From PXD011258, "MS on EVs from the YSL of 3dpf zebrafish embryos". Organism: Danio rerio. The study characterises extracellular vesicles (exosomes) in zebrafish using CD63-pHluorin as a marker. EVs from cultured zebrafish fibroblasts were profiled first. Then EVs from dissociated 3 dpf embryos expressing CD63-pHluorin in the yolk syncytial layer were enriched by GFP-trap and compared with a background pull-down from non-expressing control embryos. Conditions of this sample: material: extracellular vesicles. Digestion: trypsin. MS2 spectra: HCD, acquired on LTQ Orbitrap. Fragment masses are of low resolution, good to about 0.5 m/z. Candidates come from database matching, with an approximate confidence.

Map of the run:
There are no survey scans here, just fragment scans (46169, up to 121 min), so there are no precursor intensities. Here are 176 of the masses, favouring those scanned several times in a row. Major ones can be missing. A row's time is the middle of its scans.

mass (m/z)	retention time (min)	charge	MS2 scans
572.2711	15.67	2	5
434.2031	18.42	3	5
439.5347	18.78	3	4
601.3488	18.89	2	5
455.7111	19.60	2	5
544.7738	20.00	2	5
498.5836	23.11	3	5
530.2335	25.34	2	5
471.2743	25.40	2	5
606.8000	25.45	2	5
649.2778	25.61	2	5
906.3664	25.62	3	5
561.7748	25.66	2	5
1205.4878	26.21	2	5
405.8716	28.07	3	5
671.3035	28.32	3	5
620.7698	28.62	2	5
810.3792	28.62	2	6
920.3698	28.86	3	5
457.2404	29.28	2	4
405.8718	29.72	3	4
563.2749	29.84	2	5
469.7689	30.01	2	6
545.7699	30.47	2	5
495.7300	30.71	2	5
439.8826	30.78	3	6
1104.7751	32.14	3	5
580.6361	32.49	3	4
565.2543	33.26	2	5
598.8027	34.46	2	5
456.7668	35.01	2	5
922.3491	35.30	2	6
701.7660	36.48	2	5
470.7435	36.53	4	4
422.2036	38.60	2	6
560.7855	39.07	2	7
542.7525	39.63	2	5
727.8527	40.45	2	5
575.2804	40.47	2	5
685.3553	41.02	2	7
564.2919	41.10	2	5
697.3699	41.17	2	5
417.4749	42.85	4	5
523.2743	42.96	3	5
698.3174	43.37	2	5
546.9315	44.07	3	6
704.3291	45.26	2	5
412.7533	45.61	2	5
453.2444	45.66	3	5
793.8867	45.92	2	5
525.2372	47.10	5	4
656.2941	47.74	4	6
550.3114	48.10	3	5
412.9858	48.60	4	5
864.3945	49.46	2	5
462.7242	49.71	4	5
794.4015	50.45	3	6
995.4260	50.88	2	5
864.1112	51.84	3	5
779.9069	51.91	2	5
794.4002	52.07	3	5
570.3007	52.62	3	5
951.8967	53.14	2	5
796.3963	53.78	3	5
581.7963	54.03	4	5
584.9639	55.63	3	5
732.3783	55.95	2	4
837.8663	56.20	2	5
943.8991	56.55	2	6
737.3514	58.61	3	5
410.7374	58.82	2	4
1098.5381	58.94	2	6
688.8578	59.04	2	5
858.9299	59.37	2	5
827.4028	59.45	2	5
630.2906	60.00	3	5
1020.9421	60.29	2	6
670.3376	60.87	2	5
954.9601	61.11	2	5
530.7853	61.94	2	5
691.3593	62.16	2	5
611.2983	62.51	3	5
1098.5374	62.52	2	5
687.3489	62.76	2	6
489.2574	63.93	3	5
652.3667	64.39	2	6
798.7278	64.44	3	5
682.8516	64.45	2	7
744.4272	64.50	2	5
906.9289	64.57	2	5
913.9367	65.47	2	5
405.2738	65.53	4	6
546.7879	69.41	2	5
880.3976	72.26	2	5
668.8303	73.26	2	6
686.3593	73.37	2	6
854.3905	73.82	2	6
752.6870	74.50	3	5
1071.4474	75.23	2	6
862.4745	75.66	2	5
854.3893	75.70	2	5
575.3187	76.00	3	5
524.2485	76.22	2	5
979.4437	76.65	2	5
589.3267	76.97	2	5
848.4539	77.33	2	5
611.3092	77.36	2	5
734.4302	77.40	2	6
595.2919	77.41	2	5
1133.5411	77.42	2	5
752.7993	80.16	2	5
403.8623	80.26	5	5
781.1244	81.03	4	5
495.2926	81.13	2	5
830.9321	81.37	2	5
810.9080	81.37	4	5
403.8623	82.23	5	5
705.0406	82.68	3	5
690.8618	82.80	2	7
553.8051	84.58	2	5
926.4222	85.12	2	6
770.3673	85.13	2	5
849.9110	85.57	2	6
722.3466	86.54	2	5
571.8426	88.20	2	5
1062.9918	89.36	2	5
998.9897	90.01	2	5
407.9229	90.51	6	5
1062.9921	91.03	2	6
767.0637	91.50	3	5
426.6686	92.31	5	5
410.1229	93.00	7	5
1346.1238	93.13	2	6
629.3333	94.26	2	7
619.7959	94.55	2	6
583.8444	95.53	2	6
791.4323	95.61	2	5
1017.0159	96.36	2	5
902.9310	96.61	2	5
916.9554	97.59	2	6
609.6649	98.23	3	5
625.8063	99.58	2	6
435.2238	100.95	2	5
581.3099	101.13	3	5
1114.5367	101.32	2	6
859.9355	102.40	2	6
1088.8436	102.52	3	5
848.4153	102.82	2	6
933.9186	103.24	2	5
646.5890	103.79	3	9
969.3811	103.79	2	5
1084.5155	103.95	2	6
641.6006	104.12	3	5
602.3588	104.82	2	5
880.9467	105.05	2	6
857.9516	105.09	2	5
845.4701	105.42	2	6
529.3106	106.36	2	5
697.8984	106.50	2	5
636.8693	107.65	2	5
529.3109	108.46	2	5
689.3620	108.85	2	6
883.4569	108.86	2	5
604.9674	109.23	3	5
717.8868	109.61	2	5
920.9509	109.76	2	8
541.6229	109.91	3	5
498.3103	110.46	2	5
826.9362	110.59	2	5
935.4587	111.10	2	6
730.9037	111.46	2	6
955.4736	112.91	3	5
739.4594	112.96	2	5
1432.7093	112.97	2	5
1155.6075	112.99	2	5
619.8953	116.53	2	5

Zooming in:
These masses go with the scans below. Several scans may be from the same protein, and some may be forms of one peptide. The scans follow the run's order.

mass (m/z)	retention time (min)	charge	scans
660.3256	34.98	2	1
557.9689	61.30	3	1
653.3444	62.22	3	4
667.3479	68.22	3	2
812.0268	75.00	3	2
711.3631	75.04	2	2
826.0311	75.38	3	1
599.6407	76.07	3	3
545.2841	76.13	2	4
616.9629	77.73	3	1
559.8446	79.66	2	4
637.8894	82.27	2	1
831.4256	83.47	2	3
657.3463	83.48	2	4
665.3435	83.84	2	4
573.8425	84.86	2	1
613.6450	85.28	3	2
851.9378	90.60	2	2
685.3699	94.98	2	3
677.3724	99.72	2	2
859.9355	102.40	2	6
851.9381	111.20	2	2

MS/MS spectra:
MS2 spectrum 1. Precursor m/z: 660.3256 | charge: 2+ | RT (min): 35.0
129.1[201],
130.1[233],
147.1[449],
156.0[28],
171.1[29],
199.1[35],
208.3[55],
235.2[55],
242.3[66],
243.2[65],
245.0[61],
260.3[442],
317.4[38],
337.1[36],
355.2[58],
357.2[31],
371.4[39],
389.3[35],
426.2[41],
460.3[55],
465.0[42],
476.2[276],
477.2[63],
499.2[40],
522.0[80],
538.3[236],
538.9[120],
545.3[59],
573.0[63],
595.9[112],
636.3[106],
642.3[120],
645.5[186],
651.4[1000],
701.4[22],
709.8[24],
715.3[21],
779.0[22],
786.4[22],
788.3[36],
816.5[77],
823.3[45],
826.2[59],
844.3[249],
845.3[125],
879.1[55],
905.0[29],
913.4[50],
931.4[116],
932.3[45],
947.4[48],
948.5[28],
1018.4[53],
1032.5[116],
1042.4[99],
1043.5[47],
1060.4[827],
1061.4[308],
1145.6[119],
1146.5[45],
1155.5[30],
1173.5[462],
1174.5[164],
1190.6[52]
Fragment annotation: 129.1 [y1-H2O+]; 130.1 [b1+]; 147.1 [y1+]; 245.0 [b2+]; 260.3 [y2+]; 355.2 [b3-H2O+]; 389.3 [y3+]; 460.3 [b4+]; 476.2 [y4+]; 477.2 [y4+ isotope]; 538.3 [y9++]; 595.9 [y10++]; 651.4 [parent-H2O++]; 701.4 [a6+]; 844.3 [b7+]; 845.3 [b7+ isotope]; 913.4 [b8-H2O+]; 931.4 [b8+]; 932.3 [b8+ isotope]; 947.4 [y8+]; 948.5 [y8+ isotope]; 1042.4 [b9-H2O+]; 1060.4 [b9+]; 1061.4 [b9+ isotope]; 1145.6 [a10+]; 1155.5 [b10-H2O+]; 1173.5 [b10+]; 1174.5 [b10+ isotope]; 1190.6 [y10+]
Interpretation: (ac)-SDQSRLDSELK, probability 0.80 or anything else, probability 0.20
Protein: Keratin, type II cytoskeletal 1 (KRT1, P04264, Homo sapiens) (or a close relative), a common contaminant, if the peptide is right

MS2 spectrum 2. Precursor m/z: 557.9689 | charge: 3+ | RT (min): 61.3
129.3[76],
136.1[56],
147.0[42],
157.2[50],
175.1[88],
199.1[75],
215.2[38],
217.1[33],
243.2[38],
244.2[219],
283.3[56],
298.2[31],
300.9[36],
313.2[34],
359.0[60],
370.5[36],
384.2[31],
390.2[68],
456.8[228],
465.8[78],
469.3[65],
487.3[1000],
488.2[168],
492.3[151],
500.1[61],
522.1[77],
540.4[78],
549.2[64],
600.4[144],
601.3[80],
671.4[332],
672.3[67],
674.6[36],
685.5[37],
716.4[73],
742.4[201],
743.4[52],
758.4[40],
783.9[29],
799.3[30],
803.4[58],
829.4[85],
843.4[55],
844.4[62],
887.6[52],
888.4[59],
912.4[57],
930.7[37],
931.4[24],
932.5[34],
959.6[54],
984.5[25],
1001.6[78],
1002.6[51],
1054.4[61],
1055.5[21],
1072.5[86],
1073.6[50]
Fragment annotation: 175.1 [y1+]; 199.1 [b2-H2O+]; 217.1 [b2+]; 244.2 [y4++]; 390.2 [y3+]; 456.8 [b8-H2O++]; 465.8 [b8++]; 469.3 [y4-H2O+]; 487.3 [y4+]; 488.2 [y4+ isotope]; 492.3 [b9-H2O++]; 600.4 [y5+]; 671.4 [y6+]; 672.3 [y6+ isotope]; 685.5 [b13++]; 716.4 [b6+]; 742.4 [y7+]; 743.4 [y7+ isotope]; 829.4 [b7+]; 843.4 [y8+]; 912.4 [b8-H2O+]; 1001.6 [b9+]; 1002.6 [b9+ isotope]; 1072.5 [b10+]; 1073.6 [b10+ isotope]
Interpretation: SEKEIELTAALPSQR, probability 0.99
Protein: Vitellogenin 1 (vtg1, Q1LWN2)

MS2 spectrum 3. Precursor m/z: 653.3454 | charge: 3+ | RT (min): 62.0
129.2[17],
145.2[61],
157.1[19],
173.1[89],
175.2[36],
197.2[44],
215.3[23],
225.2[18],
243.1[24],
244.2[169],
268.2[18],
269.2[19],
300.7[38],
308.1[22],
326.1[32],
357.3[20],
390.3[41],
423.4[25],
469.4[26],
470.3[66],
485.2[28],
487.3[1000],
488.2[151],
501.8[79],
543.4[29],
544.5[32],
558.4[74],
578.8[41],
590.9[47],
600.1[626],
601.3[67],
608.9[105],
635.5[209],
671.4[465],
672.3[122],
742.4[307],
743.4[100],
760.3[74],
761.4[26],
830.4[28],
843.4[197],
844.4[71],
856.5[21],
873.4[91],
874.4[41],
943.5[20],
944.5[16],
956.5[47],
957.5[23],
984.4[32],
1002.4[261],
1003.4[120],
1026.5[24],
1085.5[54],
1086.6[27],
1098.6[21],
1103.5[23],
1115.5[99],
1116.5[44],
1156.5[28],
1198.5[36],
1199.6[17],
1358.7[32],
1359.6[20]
Relative to scan 2, this peptide measures about 286.13 Da heavier. The peaks in common include scan 2's y1+, y3+, y4+, y4++, y6+, y7+ and y8+. Moved by the same mass, divided by the ion's charge: that scan's b6+ to 1002.4 (b9+ here), b7+ to 1115.5 (b10+ here), b8++ to 608.9 (b11++ here), b10+ to 1358.7 (b13+ here).
Fragment annotation: 157.1 [y1-H2O+]; 173.1 [b2+]; 175.2 [y1+]; 244.2 [y4++]; 300.7 [y5++]; 390.3 [y3+]; 485.2 [b5-H2O+]; 487.3 [y4+]; 488.2 [y4+ isotope]; 501.8 [b9++]; 543.4 [y10++]; 558.4 [b10++]; 600.1 [y11++ or y5+]; 608.9 [b11++]; 635.5 [b12-H2O++]; 671.4 [y6+]; 672.3 [y6+ isotope]; 742.4 [y7+]; 743.4 [y7+ isotope]; 760.3 [b7+]; 761.4 [b7+ isotope]; 843.4 [y8+]; 844.4 [y8+ isotope]; 856.5 [b8-NH3+]; 873.4 [b8+]; 874.4 [b8+ isotope]; 956.5 [y9+]; 957.5 [y9+ isotope]; 984.4 [b9-H2O+]; 1002.4 [b9+]; 1003.4 [b9+ isotope]; 1085.5 [y10+]; 1086.6 [y10+ isotope]; 1115.5 [b10+]; 1116.5 [b10+ isotope]; 1358.7 [b13+]; 1359.6 [b13+ isotope]
Interpretation: ATNSEKEIELTAALPSQR, probability 0.99
Protein: Vitellogenin 1 (vtg1, Q1LWN2)

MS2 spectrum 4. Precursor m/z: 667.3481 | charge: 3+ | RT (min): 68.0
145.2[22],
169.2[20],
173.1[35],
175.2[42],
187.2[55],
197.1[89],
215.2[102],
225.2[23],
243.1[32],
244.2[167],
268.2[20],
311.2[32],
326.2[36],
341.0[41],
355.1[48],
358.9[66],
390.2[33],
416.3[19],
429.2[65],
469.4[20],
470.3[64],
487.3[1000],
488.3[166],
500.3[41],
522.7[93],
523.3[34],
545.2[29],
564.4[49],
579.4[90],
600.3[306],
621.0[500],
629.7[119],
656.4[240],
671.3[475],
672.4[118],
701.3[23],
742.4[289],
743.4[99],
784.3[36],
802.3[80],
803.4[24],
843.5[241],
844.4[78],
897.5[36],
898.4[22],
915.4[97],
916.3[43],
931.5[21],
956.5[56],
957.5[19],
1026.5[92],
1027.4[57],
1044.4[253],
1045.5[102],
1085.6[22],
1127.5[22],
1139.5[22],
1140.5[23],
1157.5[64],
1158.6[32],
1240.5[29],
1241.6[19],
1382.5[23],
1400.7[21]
Against scan 3, the neutral mass is about 42.01 Da heavier. The peaks in common include that scan's y3+, y4+, y4++, y6+, y7+, y8+, y9+ and y10+. Shifted by that mass, divided by the ion's charge: that scan's b2+ to 215.2, b7+ to 802.3, b8+ to 915.4, b9+ to 1044.4, b9++ to 522.7.
Fragment annotation: 175.2 [y1+]; 197.1 [b2-H2O+]; 215.2 [b2+]; 244.2 [y4++]; 311.2 [b3-H2O+]; 390.2 [y3+]; 416.3 [b4+]; 487.3 [y4+]; 488.3 [y4+ isotope]; 522.7 [b9++]; 545.2 [b5+]; 579.4 [b10++]; 600.3 [y5+]; 621.0 [b11-H2O++]; 629.7 [b11++ or y17+++]; 656.4 [b12-H2O++]; 671.3 [y6+]; 672.4 [y6+ isotope]; 742.4 [y7+]; 743.4 [y7+ isotope]; 802.3 [b7+]; 803.4 [b7+ isotope]; 843.5 [y8+]; 844.4 [y8+ isotope]; 897.5 [b8-H2O+]; 915.4 [b8+]; 916.3 [b8+ isotope]; 956.5 [y9+]; 957.5 [y9+ isotope]; 1026.5 [b9-H2O+]; 1044.4 [b9+]; 1045.5 [b9+ isotope]; 1085.6 [y10+]; 1140.5 [b10-NH3+]; 1157.5 [b10+]; 1158.6 [b10+ isotope]; 1400.7 [b13+]
Interpretation: (ac)-ATNSEKEIELTAALPSQR, probability 0.70 or anything else, probability 0.30
Protein: Vitellogenin 1 (vtg1, Q1LWN2), if the peptide is right

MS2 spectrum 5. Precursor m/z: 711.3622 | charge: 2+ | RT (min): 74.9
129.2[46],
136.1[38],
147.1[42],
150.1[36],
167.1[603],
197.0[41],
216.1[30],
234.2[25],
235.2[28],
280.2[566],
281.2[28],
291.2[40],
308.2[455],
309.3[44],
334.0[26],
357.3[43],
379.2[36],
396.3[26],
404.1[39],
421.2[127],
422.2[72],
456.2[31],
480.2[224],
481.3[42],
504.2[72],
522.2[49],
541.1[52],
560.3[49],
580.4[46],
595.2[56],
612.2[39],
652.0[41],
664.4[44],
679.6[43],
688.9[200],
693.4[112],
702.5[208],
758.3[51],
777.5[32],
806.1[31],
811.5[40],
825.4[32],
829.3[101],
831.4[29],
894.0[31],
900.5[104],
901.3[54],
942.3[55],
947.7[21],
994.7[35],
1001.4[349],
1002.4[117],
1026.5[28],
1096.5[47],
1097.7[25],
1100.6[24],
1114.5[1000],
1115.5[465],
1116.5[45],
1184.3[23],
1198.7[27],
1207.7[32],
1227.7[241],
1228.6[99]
Fragment annotation: 136.1 [imm. Y]; 167.1 [a1+]; 280.2 [a2+]; 308.2 [b2+]; 379.2 [y3+]; 421.2 [b3+]; 480.2 [y4+]; 481.3 [y4+ isotope]; 504.2 [b4-H2O+]; 595.2 [y5+]; 664.4 [b6+]; 702.5 [parent-H2O++]; 758.3 [y6+]; 829.3 [y7+]; 900.5 [y8+]; 901.3 [y8+ isotope]; 942.3 [b8+]; 1001.4 [y9+]; 1002.4 [y9+ isotope]; 1096.5 [y10-H2O+]; 1097.7 [y10-H2O+ isotope]; 1100.6 [b10+]; 1114.5 [y10+]; 1115.5 [y10+ isotope]; 1227.7 [y11+]; 1228.6 [y11+ isotope]
Interpretation: H(cam)ILTAAYDTGFR, probability 0.60 or (cam)-HILTAAYDTGFR, probability 0.30
Localization is not certain.
Protein: Vitellogenin 1 (vtg1, Q1LWN2)

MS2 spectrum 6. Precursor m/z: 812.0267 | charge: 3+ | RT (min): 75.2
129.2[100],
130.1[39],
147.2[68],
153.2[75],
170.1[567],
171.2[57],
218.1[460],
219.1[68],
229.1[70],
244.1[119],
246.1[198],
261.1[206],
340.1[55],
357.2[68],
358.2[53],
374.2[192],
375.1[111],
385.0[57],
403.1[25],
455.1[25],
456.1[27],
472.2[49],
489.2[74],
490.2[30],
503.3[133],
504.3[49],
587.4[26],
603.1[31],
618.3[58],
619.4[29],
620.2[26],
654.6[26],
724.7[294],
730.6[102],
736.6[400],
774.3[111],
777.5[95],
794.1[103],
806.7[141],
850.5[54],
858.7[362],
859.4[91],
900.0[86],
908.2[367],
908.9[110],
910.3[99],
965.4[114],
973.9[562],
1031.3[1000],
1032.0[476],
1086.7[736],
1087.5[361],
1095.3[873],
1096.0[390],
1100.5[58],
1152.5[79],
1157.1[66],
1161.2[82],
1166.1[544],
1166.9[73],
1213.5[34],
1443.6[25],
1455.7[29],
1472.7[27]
Fragment annotation: 129.2 [y1-H2O+]; 147.2 [y1+]; 218.1 [a2+]; 229.1 [b2-NH3+]; 244.1 [y2-NH3+]; 246.1 [b2+]; 261.1 [y2+]; 374.2 [b3+ or y3+]; 472.2 [b4-NH3+]; 489.2 [b4+]; 490.2 [b4+ isotope]; 503.3 [y4+]; 504.3 [y4+ isotope]; 618.3 [y5+]; 619.4 [y5+ isotope]; 730.6 [y17+++]; 736.6 [y11++]; 774.3 [y18+++]; 794.1 [y12++]; 858.7 [y13++]; 900.0 [b14-H2O++]; 908.2 [y14++]; 908.9 [b14++]; 910.3 [y7+]; 973.9 [y15++]; 1031.3 [y16++ or b16++]; 1095.3 [y17++]; 1152.5 [y9+]
Interpretation: NMQDMVEDYRNKYEDEINK, probability 0.99
Protein: Keratin, type II cytoskeletal 1 (KRT1, P04264, Homo sapiens) (or a close relative), a common contaminant

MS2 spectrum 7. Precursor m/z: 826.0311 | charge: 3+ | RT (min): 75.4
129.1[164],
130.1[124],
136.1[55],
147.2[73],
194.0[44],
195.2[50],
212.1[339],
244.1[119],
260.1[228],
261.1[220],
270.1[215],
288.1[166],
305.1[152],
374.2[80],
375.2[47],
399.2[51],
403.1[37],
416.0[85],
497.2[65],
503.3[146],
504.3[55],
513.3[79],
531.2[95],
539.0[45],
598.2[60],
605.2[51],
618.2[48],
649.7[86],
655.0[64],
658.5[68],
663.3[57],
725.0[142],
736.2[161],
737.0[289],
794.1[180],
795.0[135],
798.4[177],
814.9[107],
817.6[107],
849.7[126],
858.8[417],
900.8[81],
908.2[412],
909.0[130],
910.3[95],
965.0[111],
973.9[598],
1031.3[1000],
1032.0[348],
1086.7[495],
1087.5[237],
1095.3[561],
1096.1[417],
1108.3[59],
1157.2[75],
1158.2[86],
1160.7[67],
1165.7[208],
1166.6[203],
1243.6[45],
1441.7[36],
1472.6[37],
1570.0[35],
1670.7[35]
Relative to scan 6, this peptide measures about 42.01 Da heavier. Shared peaks include scan 6's y5+, y7+, y11++, y12++, y13++, y14++, y15++ and y17++. Moved by the same mass: that scan's b2+ to 288.1, b4+ to 531.2.
Fragment annotation: 129.1 [a1+ or y1-H2O+]; 136.1 [imm. Y]; 147.2 [y1+]; 244.1 [y2-NH3+]; 260.1 [a2+]; 270.1 [b2-H2O+]; 288.1 [b2+]; 374.2 [y3+]; 399.2 [b3-NH3+]; 416.0 [b3+]; 503.3 [y4+]; 504.3 [y4+ isotope]; 513.3 [b4-H2O+]; 531.2 [b4+]; 618.2 [y5+]; 649.7 [y15+++]; 655.0 [y10++]; 663.3 [b10++]; 736.2 [y11++]; 794.1 [y12++]; 849.7 [y13-H2O++]; 858.8 [y13++]; 908.2 [y14++]; 910.3 [y7+]; 973.9 [y15++]; 1031.3 [y16++]; 1095.3 [y17++]; 1108.3 [b17++]; 1160.7 [y18++]; 1165.7 [b18++]
Interpretation: (ac)-NMQDMVEDYRNKYEDEINK, probability 0.65 or anything else, probability 0.35
Protein: Keratin, type II cytoskeletal 1 (KRT1, P04264, Homo sapiens) (or a close relative), a common contaminant, if the peptide is right

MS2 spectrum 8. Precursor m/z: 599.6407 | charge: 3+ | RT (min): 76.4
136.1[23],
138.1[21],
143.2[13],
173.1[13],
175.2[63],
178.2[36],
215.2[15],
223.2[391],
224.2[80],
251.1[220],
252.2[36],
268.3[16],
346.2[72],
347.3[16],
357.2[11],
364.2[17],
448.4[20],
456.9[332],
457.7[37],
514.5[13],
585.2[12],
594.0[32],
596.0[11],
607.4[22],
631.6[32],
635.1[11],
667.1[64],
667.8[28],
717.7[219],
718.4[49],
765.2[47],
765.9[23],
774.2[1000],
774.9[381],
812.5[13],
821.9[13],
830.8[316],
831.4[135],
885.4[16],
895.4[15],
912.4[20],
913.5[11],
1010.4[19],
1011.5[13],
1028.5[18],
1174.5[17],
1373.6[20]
Fragment annotation: 136.1 [imm. Y]; 175.2 [y1+]; 223.2 [a2+]; 251.1 [b2+]; 346.2 [b3-H2O+]; 456.9 [y7++]; 594.0 [parent-H2O+++]; 631.6 [y10++]; 667.1 [y11++]; 717.7 [y12++]; 774.2 [y13++]; 830.8 [y14++]; 885.4 [b8+]; 912.4 [y7+]; 913.5 [y7+ isotope]
Interpretation: HILTAAYDTGFRFER, probability 0.99
Protein: Vitellogenin 1 (vtg1, Q1LWN2)

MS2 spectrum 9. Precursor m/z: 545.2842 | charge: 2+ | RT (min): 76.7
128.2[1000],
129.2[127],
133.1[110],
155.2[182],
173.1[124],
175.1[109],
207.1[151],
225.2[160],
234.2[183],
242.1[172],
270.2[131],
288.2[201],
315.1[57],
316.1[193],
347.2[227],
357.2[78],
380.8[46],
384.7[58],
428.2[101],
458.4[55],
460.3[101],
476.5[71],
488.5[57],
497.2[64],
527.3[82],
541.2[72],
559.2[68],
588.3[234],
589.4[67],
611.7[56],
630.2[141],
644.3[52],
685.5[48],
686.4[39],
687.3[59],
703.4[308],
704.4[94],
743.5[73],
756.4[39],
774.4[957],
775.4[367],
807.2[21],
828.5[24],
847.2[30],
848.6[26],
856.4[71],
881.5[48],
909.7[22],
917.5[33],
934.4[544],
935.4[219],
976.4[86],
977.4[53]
Fragment annotation: 128.2 [a1+]; 234.2 [y2+]; 288.2 [a2+]; 316.1 [b2+]; 347.2 [y3+]; 460.3 [y4+]; 541.2 [b5-H2O+]; 559.2 [b5+]; 588.3 [y6+]; 589.4 [y6+ isotope]; 630.2 [b6+]; 703.4 [y7+]; 704.4 [y7+ isotope]; 756.4 [y8-H2O+]; 774.4 [y8+]; 775.4 [y8+ isotope]; 828.5 [a8+]; 856.4 [b8+]; 917.5 [y9-NH3+]; 934.4 [y9+]; 935.4 [y9+ isotope]
Interpretation: (ac)-IC(cam)ADGALLSK, probability 0.90
Protein: Vitellogenin 1 (vtg1, Q1LWN2)

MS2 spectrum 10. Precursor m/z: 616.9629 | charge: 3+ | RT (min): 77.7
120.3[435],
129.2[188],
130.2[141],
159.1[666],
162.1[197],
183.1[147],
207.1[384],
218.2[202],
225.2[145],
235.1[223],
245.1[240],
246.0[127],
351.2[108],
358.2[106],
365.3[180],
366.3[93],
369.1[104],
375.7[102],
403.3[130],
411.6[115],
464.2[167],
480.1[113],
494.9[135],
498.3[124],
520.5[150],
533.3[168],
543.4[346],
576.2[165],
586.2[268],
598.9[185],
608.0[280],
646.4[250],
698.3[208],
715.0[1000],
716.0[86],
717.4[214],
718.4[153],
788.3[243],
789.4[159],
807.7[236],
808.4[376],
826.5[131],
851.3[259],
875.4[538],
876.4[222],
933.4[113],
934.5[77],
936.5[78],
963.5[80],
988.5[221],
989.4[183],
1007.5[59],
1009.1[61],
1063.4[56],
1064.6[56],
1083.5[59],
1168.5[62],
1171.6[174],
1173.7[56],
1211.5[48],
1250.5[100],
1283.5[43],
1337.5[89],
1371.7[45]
Fragment annotation: 120.3 [imm. F]; 129.2 [y1-H2O+]; 159.1 [imm. W]; 183.1 [y3++]; 207.1 [a2+]; 218.2 [y2+]; 235.1 [b2+]; 365.3 [y3+]; 403.3 [b3-H2O+]; 464.2 [y4+]; 576.2 [b9++]; 586.2 [y9++]; 698.3 [y6+]; 715.0 [y12++]; 807.7 [b13-H2O++ or y13++]; 826.5 [y7+]; 1171.6 [y9+]; 1283.5 [y10-NH3+]; 1371.7 [y11+]
Interpretation: FSWGAEC(cam)K(cam)QYAVFAK, probability 0.90
Protein: Vitellogenin 1 (vtg1, Q1LWN2)

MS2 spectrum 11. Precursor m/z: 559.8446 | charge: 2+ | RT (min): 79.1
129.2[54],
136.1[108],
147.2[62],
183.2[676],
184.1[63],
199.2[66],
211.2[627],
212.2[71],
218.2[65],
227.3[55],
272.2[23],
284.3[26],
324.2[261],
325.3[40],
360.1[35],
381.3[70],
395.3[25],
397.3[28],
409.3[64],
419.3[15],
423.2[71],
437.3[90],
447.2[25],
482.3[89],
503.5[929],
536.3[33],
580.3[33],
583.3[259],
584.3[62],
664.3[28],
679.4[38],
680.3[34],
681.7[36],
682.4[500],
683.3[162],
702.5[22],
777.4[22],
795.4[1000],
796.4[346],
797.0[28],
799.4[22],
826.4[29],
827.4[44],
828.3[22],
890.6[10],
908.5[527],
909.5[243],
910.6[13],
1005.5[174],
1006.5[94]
Fragment annotation: 136.1 [imm. Y]; 147.2 [y1+]; 183.2 [a2+]; 211.2 [b2+]; 218.2 [y2+]; 324.2 [b3+]; 381.3 [y3+]; 409.3 [a4+]; 419.3 [b4-H2O+]; 437.3 [b4+]; 482.3 [y4+]; 503.5 [y9++]; 536.3 [b5+]; 583.3 [y5+]; 584.3 [y5+ isotope]; 664.3 [y6-H2O+]; 682.4 [y6+]; 683.3 [y6+ isotope]; 777.4 [y7-H2O+]; 795.4 [y7+]; 796.4 [y7+ isotope]; 890.6 [y8-H2O+]; 908.5 [y8+]; 909.5 [y8+ isotope]; 1005.5 [y9+]; 1006.5 [y9+ isotope]
Interpretation: LPIIVTTYAK, probability 0.99
Protein: Vitellogenin 1 (vtg1, Q1LWN2)

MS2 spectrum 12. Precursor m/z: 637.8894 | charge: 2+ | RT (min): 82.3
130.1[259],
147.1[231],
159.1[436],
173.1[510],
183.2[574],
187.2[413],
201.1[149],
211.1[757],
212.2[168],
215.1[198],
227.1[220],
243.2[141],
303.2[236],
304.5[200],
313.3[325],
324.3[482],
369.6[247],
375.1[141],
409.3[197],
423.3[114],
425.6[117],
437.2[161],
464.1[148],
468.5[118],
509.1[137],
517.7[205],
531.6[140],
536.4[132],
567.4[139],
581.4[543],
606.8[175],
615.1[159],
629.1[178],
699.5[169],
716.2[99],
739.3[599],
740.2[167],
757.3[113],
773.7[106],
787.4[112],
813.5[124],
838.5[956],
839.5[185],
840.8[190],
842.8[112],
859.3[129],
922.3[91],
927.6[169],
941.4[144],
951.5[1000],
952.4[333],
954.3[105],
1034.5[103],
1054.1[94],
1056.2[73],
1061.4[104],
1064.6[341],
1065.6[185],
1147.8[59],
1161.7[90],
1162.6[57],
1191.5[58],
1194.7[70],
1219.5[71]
Fragment annotation: 130.1 [y1-NH3+]; 147.1 [y1+]; 183.2 [a2+]; 211.1 [b2+]; 303.2 [y2+]; 324.3 [b3+]; 409.3 [a4+]; 437.2 [b4+]; 536.4 [b5+]; 581.4 [y10++]; 629.1 [parent-H2O++]; 739.3 [y6+]; 740.2 [y6+ isotope]; 838.5 [y7+]; 839.5 [y7+ isotope]; 951.5 [y8+]; 952.4 [y8+ isotope]; 1064.6 [y9+]; 1065.6 [y9+ isotope]; 1161.7 [y10+]; 1162.6 [y10+ isotope]
Interpretation: LPIIVTTYAK(fo)K, probability 0.45 or LPIIVT(fo)TYAKK, probability 0.20 or LPIIVTT(fo)YAKK, probability 0.20
Localization is not certain.
Protein: Vitellogenin 1 (vtg1, Q1LWN2)

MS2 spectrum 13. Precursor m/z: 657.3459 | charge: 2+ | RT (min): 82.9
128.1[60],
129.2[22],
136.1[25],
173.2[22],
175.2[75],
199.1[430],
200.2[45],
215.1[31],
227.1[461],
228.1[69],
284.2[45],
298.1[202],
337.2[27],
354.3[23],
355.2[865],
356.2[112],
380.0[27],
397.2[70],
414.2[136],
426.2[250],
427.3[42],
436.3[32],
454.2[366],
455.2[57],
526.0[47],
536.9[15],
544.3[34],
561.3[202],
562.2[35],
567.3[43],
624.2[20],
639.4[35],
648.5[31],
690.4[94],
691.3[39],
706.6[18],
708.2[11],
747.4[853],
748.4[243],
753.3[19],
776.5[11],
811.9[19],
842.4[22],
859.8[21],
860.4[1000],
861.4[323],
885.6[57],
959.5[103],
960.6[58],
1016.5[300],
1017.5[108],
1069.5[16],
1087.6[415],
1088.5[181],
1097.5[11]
Fragment annotation: 175.2 [y1+]; 199.1 [a2+]; 227.1 [b2+]; 298.1 [b3+]; 337.2 [b4-H2O+]; 355.2 [b4+]; 356.2 [b4+ isotope]; 397.2 [y4-NH3+]; 414.2 [y4+]; 426.2 [a5+]; 436.3 [b5-H2O+]; 454.2 [b5+]; 455.2 [b5+ isotope]; 561.3 [y5+]; 562.2 [y5+ isotope]; 567.3 [b6+]; 624.2 [b7+]; 648.5 [parent-H2O++]; 690.4 [y6+]; 691.3 [y6+ isotope]; 747.4 [y7+]; 748.4 [y7+ isotope]; 753.3 [b8+]; 842.4 [y8-H2O+]; 860.4 [y8+]; 861.4 [y8+ isotope]; 959.5 [y9+]; 960.6 [y9+ isotope]; 1016.5 [y10+]; 1017.5 [y10+ isotope]; 1087.6 [y11+]; 1088.5 [y11+ isotope]
Interpretation: (+26)-AEAGVLGEFPAAR, probability 0.80 or anything else, probability 0.20
Protein: Vitellogenin 1 (vtg1, Q1LWN2), if the peptide is right

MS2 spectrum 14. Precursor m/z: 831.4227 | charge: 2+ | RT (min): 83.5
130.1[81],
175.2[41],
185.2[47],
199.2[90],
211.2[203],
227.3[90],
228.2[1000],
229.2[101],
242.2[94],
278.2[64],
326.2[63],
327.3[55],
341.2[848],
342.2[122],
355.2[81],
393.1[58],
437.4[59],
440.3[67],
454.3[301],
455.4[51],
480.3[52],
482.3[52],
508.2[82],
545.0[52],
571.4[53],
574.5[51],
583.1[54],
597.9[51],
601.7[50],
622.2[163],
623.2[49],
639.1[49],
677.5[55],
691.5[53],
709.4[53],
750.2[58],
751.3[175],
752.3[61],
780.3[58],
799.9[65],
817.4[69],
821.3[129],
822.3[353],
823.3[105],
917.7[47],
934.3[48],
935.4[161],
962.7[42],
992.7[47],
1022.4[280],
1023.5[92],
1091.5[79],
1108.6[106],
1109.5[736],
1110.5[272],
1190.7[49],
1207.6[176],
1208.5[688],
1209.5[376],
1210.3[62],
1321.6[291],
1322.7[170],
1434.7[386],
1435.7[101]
Fragment annotation: 130.1 [y1-NH3+]; 211.2 [b2-NH3+]; 228.2 [b2+]; 278.2 [y2+]; 341.2 [b3+]; 393.1 [y3+]; 437.4 [b4-NH3+]; 454.3 [b4+]; 455.4 [b4+ isotope]; 508.2 [y4+]; 622.2 [y5+]; 709.4 [b7-H2O+]; 751.3 [y6+]; 752.3 [y6+ isotope]; 822.3 [y7+]; 823.3 [y7+ isotope]; 935.4 [y8+]; 1022.4 [y9+]; 1023.5 [y9+ isotope]; 1091.5 [y10-H2O+]; 1109.5 [y10+]; 1110.5 [y10+ isotope]; 1190.7 [y11-H2O+]; 1208.5 [y11+]; 1209.5 [y11+ isotope]; 1321.6 [y12+]; 1322.7 [y12+ isotope]; 1434.7 [y13+]; 1435.7 [y13+ isotope]
Interpretation: VQLIVSSIAENDN(deam)MK, probability 0.95
Protein: Vitellogenin 1 (vtg1, Q1LWN2)

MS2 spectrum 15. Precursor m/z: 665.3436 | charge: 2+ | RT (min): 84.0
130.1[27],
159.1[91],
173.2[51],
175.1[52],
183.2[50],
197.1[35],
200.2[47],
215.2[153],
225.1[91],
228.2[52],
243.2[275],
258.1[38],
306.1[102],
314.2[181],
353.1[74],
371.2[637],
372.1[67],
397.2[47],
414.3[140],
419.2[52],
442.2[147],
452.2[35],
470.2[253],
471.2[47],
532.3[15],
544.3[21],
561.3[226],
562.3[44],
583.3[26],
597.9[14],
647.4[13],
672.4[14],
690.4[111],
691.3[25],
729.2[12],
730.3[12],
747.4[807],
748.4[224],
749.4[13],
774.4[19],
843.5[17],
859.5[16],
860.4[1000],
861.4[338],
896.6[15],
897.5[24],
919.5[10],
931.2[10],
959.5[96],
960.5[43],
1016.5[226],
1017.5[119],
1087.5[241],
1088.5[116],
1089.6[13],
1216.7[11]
Fragment annotation: 175.1 [y1+]; 215.2 [a2+]; 225.1 [b2-H2O+]; 228.2 [y2-H2O+]; 243.2 [b2+]; 314.2 [b3+]; 353.1 [b4-H2O+]; 371.2 [b4+]; 372.1 [b4+ isotope]; 397.2 [y4-NH3+]; 414.3 [y4+]; 442.2 [a5+]; 452.2 [b5-H2O+]; 470.2 [b5+]; 471.2 [b5+ isotope]; 561.3 [y5+]; 562.3 [y5+ isotope]; 583.3 [b6+]; 690.4 [y6+]; 691.3 [y6+ isotope]; 747.4 [y7+]; 748.4 [y7+ isotope]; 860.4 [y8+]; 861.4 [y8+ isotope]; 959.5 [y9+]; 960.5 [y9+ isotope]; 1016.5 [y10+]; 1017.5 [y10+ isotope]; 1087.5 [y11+]; 1088.5 [y11+ isotope]
Interpretation: (ac)-AEAGVLGEFPAAR, probability 0.85 or anything else, probability 0.15
Protein: Vitellogenin 1 (vtg1, Q1LWN2)

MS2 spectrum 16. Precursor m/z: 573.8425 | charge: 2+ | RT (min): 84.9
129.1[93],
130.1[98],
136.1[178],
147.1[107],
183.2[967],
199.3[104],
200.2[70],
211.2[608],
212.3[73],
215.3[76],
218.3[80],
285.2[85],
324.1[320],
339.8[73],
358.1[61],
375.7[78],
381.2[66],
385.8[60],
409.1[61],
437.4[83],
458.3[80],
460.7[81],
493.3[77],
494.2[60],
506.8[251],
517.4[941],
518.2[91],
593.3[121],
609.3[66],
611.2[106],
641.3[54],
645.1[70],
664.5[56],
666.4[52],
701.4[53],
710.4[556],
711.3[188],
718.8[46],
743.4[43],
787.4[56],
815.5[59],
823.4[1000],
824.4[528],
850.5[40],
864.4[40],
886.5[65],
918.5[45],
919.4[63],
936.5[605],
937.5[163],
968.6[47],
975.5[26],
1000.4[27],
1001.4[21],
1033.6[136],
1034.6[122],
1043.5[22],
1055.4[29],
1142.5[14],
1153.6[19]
Compared with scan 11, this peptide measures about 28.00 Da heavier. Shared peaks include scan 11's b2+, b3+, b4+, y1+, y2+ and y3+. Shifted by that mass: scan 11's y5+ to 611.2, y6+ to 710.4, y7+ to 823.4, y8+ to 936.5, y9+ to 1033.6.
Fragment annotation: 129.1 [y1-H2O+]; 130.1 [y1-NH3+]; 136.1 [imm. Y]; 147.1 [y1+]; 183.2 [a2+]; 211.2 [b2+]; 218.3 [y2+]; 324.1 [b3+]; 381.2 [y3+]; 437.4 [b4+]; 493.3 [y4-NH3+]; 517.4 [y9++]; 593.3 [y5-H2O+]; 611.2 [y5+]; 710.4 [y6+]; 711.3 [y6+ isotope]; 823.4 [y7+]; 824.4 [y7+ isotope]; 918.5 [y8-H2O+]; 919.4 [y8-NH3+]; 936.5 [y8+]; 937.5 [y8+ isotope]; 1000.4 [b9+]; 1001.4 [b9+ isotope]; 1033.6 [y9+]
Interpretation: LPIIVTT(fo)YAK, probability 0.60 or LPIIVT(fo)TYAK, probability 0.25
Localization is not certain.
Protein: Vitellogenin 1 (vtg1, Q1LWN2)

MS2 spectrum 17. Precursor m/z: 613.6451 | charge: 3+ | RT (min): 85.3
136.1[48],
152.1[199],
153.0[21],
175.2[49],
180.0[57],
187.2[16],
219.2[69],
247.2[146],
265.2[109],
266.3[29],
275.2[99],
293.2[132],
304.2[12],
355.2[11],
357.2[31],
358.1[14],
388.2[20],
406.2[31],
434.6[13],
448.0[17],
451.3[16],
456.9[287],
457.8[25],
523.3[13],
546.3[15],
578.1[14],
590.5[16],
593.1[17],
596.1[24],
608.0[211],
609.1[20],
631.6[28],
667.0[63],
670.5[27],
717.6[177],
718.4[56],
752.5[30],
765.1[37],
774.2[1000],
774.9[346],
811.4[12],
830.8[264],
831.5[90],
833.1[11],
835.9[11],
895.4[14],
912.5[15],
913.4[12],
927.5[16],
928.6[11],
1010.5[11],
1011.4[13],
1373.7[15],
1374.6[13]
Relative to scan 8, the neutral mass is about 42.01 Da heavier. Shared peaks include scan 8's y1+, y7+, y7++, y10++, y11++, y12++, y13++ and y14++. Shifted by that mass: scan 8's b2+ to 293.2, b8+ to 927.5.
Fragment annotation: 136.1 [imm. Y]; 152.1 [a1+]; 175.2 [y1+]; 180.0 [b1+]; 265.2 [a2+]; 275.2 [b2-H2O+]; 293.2 [b2+]; 406.2 [b3+]; 456.9 [y7++]; 596.1 [y9++]; 631.6 [y10++]; 667.0 [y11++]; 717.6 [y12++]; 765.1 [y13-H2O++]; 774.2 [y13++]; 830.8 [y14++]; 912.5 [y7+]; 927.5 [b8+]; 928.6 [b8+ isotope]
Interpretation: (ac)-HILTAAYDTGFRFER, probability 0.85 or anything else, probability 0.15
Protein: Vitellogenin 1 (vtg1, Q1LWN2)

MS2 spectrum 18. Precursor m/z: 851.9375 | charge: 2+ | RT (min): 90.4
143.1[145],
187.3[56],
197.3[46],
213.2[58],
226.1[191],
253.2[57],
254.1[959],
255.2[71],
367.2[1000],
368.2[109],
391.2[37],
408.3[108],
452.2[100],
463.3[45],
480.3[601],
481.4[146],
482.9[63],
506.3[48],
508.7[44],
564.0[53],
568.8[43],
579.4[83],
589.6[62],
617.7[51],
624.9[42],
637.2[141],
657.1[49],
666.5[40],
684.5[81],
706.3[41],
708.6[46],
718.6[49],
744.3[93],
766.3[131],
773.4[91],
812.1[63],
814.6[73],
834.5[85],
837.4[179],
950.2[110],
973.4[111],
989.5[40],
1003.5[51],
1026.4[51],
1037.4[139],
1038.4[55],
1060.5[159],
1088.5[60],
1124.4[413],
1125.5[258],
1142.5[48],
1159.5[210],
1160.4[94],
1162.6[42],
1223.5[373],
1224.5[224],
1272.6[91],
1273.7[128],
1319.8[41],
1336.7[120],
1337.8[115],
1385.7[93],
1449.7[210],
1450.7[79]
Fragment annotation: 226.1 [a2+]; 254.1 [b2+]; 367.2 [b3+]; 368.2 [b3+ isotope]; 391.2 [y3-NH3+]; 408.3 [y3+]; 452.2 [a4+]; 463.3 [b4-NH3+]; 480.3 [b4+]; 481.4 [b4+ isotope]; 506.3 [y4-NH3+]; 579.4 [b5+]; 637.2 [y5+]; 666.5 [b6+]; 766.3 [y6+]; 837.4 [y7+]; 950.2 [y8+]; 1037.4 [y9+]; 1038.4 [y9+ isotope]; 1124.4 [y10+]; 1125.5 [y10+ isotope]; 1162.6 [b11-H2O+]; 1223.5 [y11+]; 1224.5 [y11+ isotope]; 1336.7 [y12+]; 1337.8 [y12+ isotope]; 1449.7 [y13+]; 1450.7 [y13+ isotope]
Interpretation: (+26)-VQLIVSSIAENDNM(ox)K, probability 0.85 or anything else, probability 0.15
Protein: Vitellogenin 1 (vtg1, Q1LWN2)

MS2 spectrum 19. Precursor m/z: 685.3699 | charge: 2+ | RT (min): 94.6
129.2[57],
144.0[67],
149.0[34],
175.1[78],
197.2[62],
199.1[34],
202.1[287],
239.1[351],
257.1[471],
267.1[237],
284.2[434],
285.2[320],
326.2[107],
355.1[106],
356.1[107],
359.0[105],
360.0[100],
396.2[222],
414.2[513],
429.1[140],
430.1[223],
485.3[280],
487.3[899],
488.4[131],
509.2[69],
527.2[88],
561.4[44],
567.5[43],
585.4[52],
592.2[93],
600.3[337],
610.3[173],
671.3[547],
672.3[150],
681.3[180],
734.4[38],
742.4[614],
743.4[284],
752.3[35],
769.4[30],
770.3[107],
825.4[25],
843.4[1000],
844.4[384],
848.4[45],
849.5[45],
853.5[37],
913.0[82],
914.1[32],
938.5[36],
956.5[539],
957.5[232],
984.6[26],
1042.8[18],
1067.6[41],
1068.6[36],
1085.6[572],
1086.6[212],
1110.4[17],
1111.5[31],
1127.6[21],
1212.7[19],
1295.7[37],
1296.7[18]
Compared with scan 2, this peptide measures about 302.16 Da lighter. The peaks in common include scan 2's y1+, y4+, y5+, y6+, y7+ and y8+. Shifted by that mass: that scan's b6+ to 414.2 (b3+ here), b7+ to 527.2 (b4+ here), b10+ to 770.3 (b7+ here).
Fragment annotation: 144.0 [a1+]; 175.1 [y1+]; 257.1 [a2+]; 267.1 [b2-H2O+]; 396.2 [b3-H2O+]; 414.2 [b3+]; 487.3 [y4+]; 488.4 [y4+ isotope]; 509.2 [b4-H2O+]; 527.2 [b4+]; 600.3 [y5+]; 610.3 [b5-H2O+]; 671.3 [y6+]; 672.3 [y6+ isotope]; 681.3 [b6-H2O+]; 742.4 [y7+]; 743.4 [y7+ isotope]; 752.3 [b7-H2O+]; 770.3 [b7+]; 825.4 [y8-H2O+]; 843.4 [y8+]; 844.4 [y8+ isotope]; 938.5 [y9-H2O+]; 956.5 [y9+]; 957.5 [y9+ isotope]; 1085.6 [y10+]; 1086.6 [y10+ isotope]
Interpretation: (ac)-EIELTAALPSQR, probability 0.50 or anything else, probability 0.50
Protein: Vitellogenin 1 (vtg1, Q1LWN2), if the peptide is right

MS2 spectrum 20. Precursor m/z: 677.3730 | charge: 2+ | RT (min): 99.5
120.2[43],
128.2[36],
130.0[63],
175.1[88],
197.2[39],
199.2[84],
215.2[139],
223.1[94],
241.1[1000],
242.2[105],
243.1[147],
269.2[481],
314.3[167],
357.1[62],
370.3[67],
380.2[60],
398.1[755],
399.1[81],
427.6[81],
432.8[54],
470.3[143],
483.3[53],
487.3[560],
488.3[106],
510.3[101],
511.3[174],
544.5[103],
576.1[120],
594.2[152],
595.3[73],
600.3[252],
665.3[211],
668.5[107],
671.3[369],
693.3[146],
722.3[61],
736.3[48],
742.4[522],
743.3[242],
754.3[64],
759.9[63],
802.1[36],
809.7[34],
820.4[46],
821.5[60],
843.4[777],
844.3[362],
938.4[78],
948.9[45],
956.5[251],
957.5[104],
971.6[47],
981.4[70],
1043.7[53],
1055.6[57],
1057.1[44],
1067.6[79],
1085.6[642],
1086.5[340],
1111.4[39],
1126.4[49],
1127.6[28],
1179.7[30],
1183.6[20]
Relative to scan 2, the neutral mass is about 318.15 Da lighter. Shared peaks include scan 2's y1+, y4+, y5+, y6+, y7+ and y8+. Shifted by that mass: that scan's b6+ to 398.1 (b3+ here), b7+ to 511.3 (b4+ here), b10+ to 754.3 (b7+ here).
Fragment annotation: 128.2 [a1+]; 175.1 [y1+]; 241.1 [a2+]; 269.2 [b2+]; 370.3 [a3+]; 380.2 [b3-H2O+]; 398.1 [b3+]; 399.1 [b3+ isotope]; 483.3 [a4+]; 487.3 [y4+]; 488.3 [y4+ isotope]; 511.3 [b4+]; 594.2 [b5-H2O+]; 600.3 [y5+]; 665.3 [b6-H2O+]; 668.5 [parent-H2O++]; 671.3 [y6+]; 736.3 [b7-H2O+]; 742.4 [y7+]; 743.3 [y7+ isotope]; 754.3 [b7+]; 843.4 [y8+]; 844.3 [y8+ isotope]; 956.5 [y9+]; 957.5 [y9+ isotope]; 1067.6 [y10-H2O+]; 1085.6 [y10+]; 1086.5 [y10+ isotope]; 1179.7 [b11+]
Interpretation: (+26)-EIELTAALPSQR, probability 0.85 or anything else, probability 0.15
Protein: Vitellogenin 1 (vtg1, Q1LWN2)

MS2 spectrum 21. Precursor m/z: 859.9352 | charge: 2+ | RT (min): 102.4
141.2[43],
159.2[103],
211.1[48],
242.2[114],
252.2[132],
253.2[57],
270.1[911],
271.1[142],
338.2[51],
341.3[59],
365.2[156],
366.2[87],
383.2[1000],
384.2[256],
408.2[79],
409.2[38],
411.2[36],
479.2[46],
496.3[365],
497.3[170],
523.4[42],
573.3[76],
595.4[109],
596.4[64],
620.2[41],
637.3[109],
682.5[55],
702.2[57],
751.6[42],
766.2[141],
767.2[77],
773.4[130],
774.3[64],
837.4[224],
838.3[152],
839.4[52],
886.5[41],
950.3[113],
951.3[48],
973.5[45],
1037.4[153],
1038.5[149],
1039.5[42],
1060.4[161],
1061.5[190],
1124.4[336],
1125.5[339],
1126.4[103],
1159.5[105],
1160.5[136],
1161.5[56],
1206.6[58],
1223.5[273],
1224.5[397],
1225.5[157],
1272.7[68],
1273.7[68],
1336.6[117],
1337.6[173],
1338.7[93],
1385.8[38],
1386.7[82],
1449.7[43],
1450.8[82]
Compared with scan 18, the neutral mass is about 16.00 Da heavier. The peaks in common include scan 18's y6+, y7+, y8+, y9+, y10+, y11+, y12+ and y13+. Shifted by that mass: that scan's b2+ to 270.1, b3+ to 383.2, b4+ to 496.3, b5+ to 595.4, b6+ to 682.5.
Fragment annotation: 242.2 [a2+]; 252.2 [b2-H2O+]; 270.1 [b2+]; 365.2 [b3-H2O+]; 383.2 [b3+]; 384.2 [b3+ isotope]; 408.2 [y3+]; 479.2 [b4-NH3+]; 496.3 [b4+]; 523.4 [y4+]; 595.4 [b5+]; 620.2 [y5-NH3+]; 637.3 [y5+]; 682.5 [b6+]; 766.2 [y6+]; 767.2 [y6+ isotope]; 837.4 [y7+]; 838.3 [y7+ isotope]; 950.3 [y8+]; 951.3 [y8+ isotope]; 1037.4 [y9+]; 1124.4 [y10+]; 1206.6 [y11-NH3+]; 1223.5 [y11+]; 1336.6 [y12+]; 1449.7 [y13+]
Interpretation: (ac)-VQLIVSSIAENDNM(ox)K, probability 0.75 or anything else, probability 0.25
Protein: Vitellogenin 1 (vtg1, Q1LWN2), if the peptide is right

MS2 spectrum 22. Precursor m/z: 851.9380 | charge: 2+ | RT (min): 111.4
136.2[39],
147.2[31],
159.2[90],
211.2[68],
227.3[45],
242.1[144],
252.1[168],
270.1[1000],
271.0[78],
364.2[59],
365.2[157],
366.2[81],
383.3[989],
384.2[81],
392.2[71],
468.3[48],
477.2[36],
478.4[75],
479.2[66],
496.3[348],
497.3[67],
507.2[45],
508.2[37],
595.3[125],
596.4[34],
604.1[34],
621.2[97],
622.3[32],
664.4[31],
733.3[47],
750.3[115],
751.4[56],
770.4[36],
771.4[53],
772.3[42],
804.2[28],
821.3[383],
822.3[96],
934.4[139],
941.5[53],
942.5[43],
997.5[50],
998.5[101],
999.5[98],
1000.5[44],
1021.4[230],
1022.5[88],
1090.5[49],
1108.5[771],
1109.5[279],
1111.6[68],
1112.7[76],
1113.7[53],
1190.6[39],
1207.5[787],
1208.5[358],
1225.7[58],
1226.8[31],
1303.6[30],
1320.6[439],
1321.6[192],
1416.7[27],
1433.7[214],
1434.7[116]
Fragment annotation: 147.2 [y1+]; 242.1 [a2+]; 252.1 [b2-H2O+]; 270.1 [b2+]; 365.2 [b3-H2O+]; 383.3 [b3+]; 384.2 [b3+ isotope]; 392.2 [y3+]; 468.3 [a4+]; 478.4 [b4-H2O+]; 496.3 [b4+]; 497.3 [b4+ isotope]; 507.2 [y4+]; 595.3 [b5+]; 596.4 [b5+ isotope]; 621.2 [y5+]; 622.3 [y5+ isotope]; 664.4 [b6-H2O+]; 733.3 [y6-NH3+]; 750.3 [y6+]; 804.2 [y7-NH3+]; 821.3 [y7+]; 822.3 [y7+ isotope]; 934.4 [y8+]; 1021.4 [y9+]; 1022.5 [y9+ isotope]; 1090.5 [y10-H2O+]; 1108.5 [y10+]; 1109.5 [y10+ isotope]; 1207.5 [y11+]; 1208.5 [y11+ isotope]; 1303.6 [y12-NH3+]; 1320.6 [y12+]; 1321.6 [y12+ isotope]; 1416.7 [y13-NH3+]; 1433.7 [y13+]; 1434.7 [y13+ isotope]
Interpretation: (ac)-VQLIVSSIAENDNMK, probability 0.60 or anything else, probability 0.40
Protein: Vitellogenin 1 (vtg1, Q1LWN2), if the peptide is right

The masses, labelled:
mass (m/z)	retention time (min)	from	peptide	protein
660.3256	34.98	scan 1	(ac)-SDQSRLDSELK (uncertain)	KRT1 of Homo sapiens (or a close relative), a contaminant, if the peptide is right
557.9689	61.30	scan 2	SEKEIELTAALPSQR	vtg1
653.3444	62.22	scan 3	ATNSEKEIELTAALPSQR	vtg1
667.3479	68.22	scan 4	(ac)-ATNSEKEIELTAALPSQR (uncertain)	vtg1, if the peptide is right
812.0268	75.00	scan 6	NMQDMVEDYRNKYEDEINK	KRT1 of Homo sapiens (or a close relative), a contaminant
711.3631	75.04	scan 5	H(cam)ILTAAYDTGFR (site uncertain)	vtg1
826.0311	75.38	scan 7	(ac)-NMQDMVEDYRNKYEDEINK (uncertain)	KRT1 of Homo sapiens (or a close relative), a contaminant, if the peptide is right
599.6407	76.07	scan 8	HILTAAYDTGFRFER	vtg1
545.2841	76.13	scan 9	(ac)-IC(cam)ADGALLSK	vtg1
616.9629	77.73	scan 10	FSWGAEC(cam)K(cam)QYAVFAK	vtg1
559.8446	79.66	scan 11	LPIIVTTYAK	vtg1
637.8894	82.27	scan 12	LPIIVTTYAK(fo)K (site uncertain)	vtg1
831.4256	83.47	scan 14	VQLIVSSIAENDN(deam)MK	vtg1
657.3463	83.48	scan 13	(+26)-AEAGVLGEFPAAR (uncertain)	vtg1, if the peptide is right
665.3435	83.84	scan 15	(ac)-AEAGVLGEFPAAR	vtg1
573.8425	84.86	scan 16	LPIIVTT(fo)YAK (site uncertain)	vtg1
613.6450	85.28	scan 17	(ac)-HILTAAYDTGFRFER	vtg1
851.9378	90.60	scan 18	(+26)-VQLIVSSIAENDNM(ox)K	vtg1
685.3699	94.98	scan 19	(ac)-EIELTAALPSQR (uncertain)	vtg1, if the peptide is right
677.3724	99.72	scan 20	(+26)-EIELTAALPSQR	vtg1
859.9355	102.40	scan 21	(ac)-VQLIVSSIAENDNM(ox)K (uncertain)	vtg1, if the peptide is right
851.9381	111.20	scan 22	(ac)-VQLIVSSIAENDNMK (uncertain)	vtg1, if the peptide is right

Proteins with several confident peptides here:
- Scans 2, 3, 5, 8, 9, 10, 11, 12, 14, 15, 16, 17, 18 and 20: 11 peptides of Vitellogenin 1 (vtg1, Q1LWN2). These scans cover residues 1199-1223, 1230-1257, 1265-1275 and 1279-1311 of its 1362 residues. Scans 4, 13, 19, 21 and 22 may belong here too.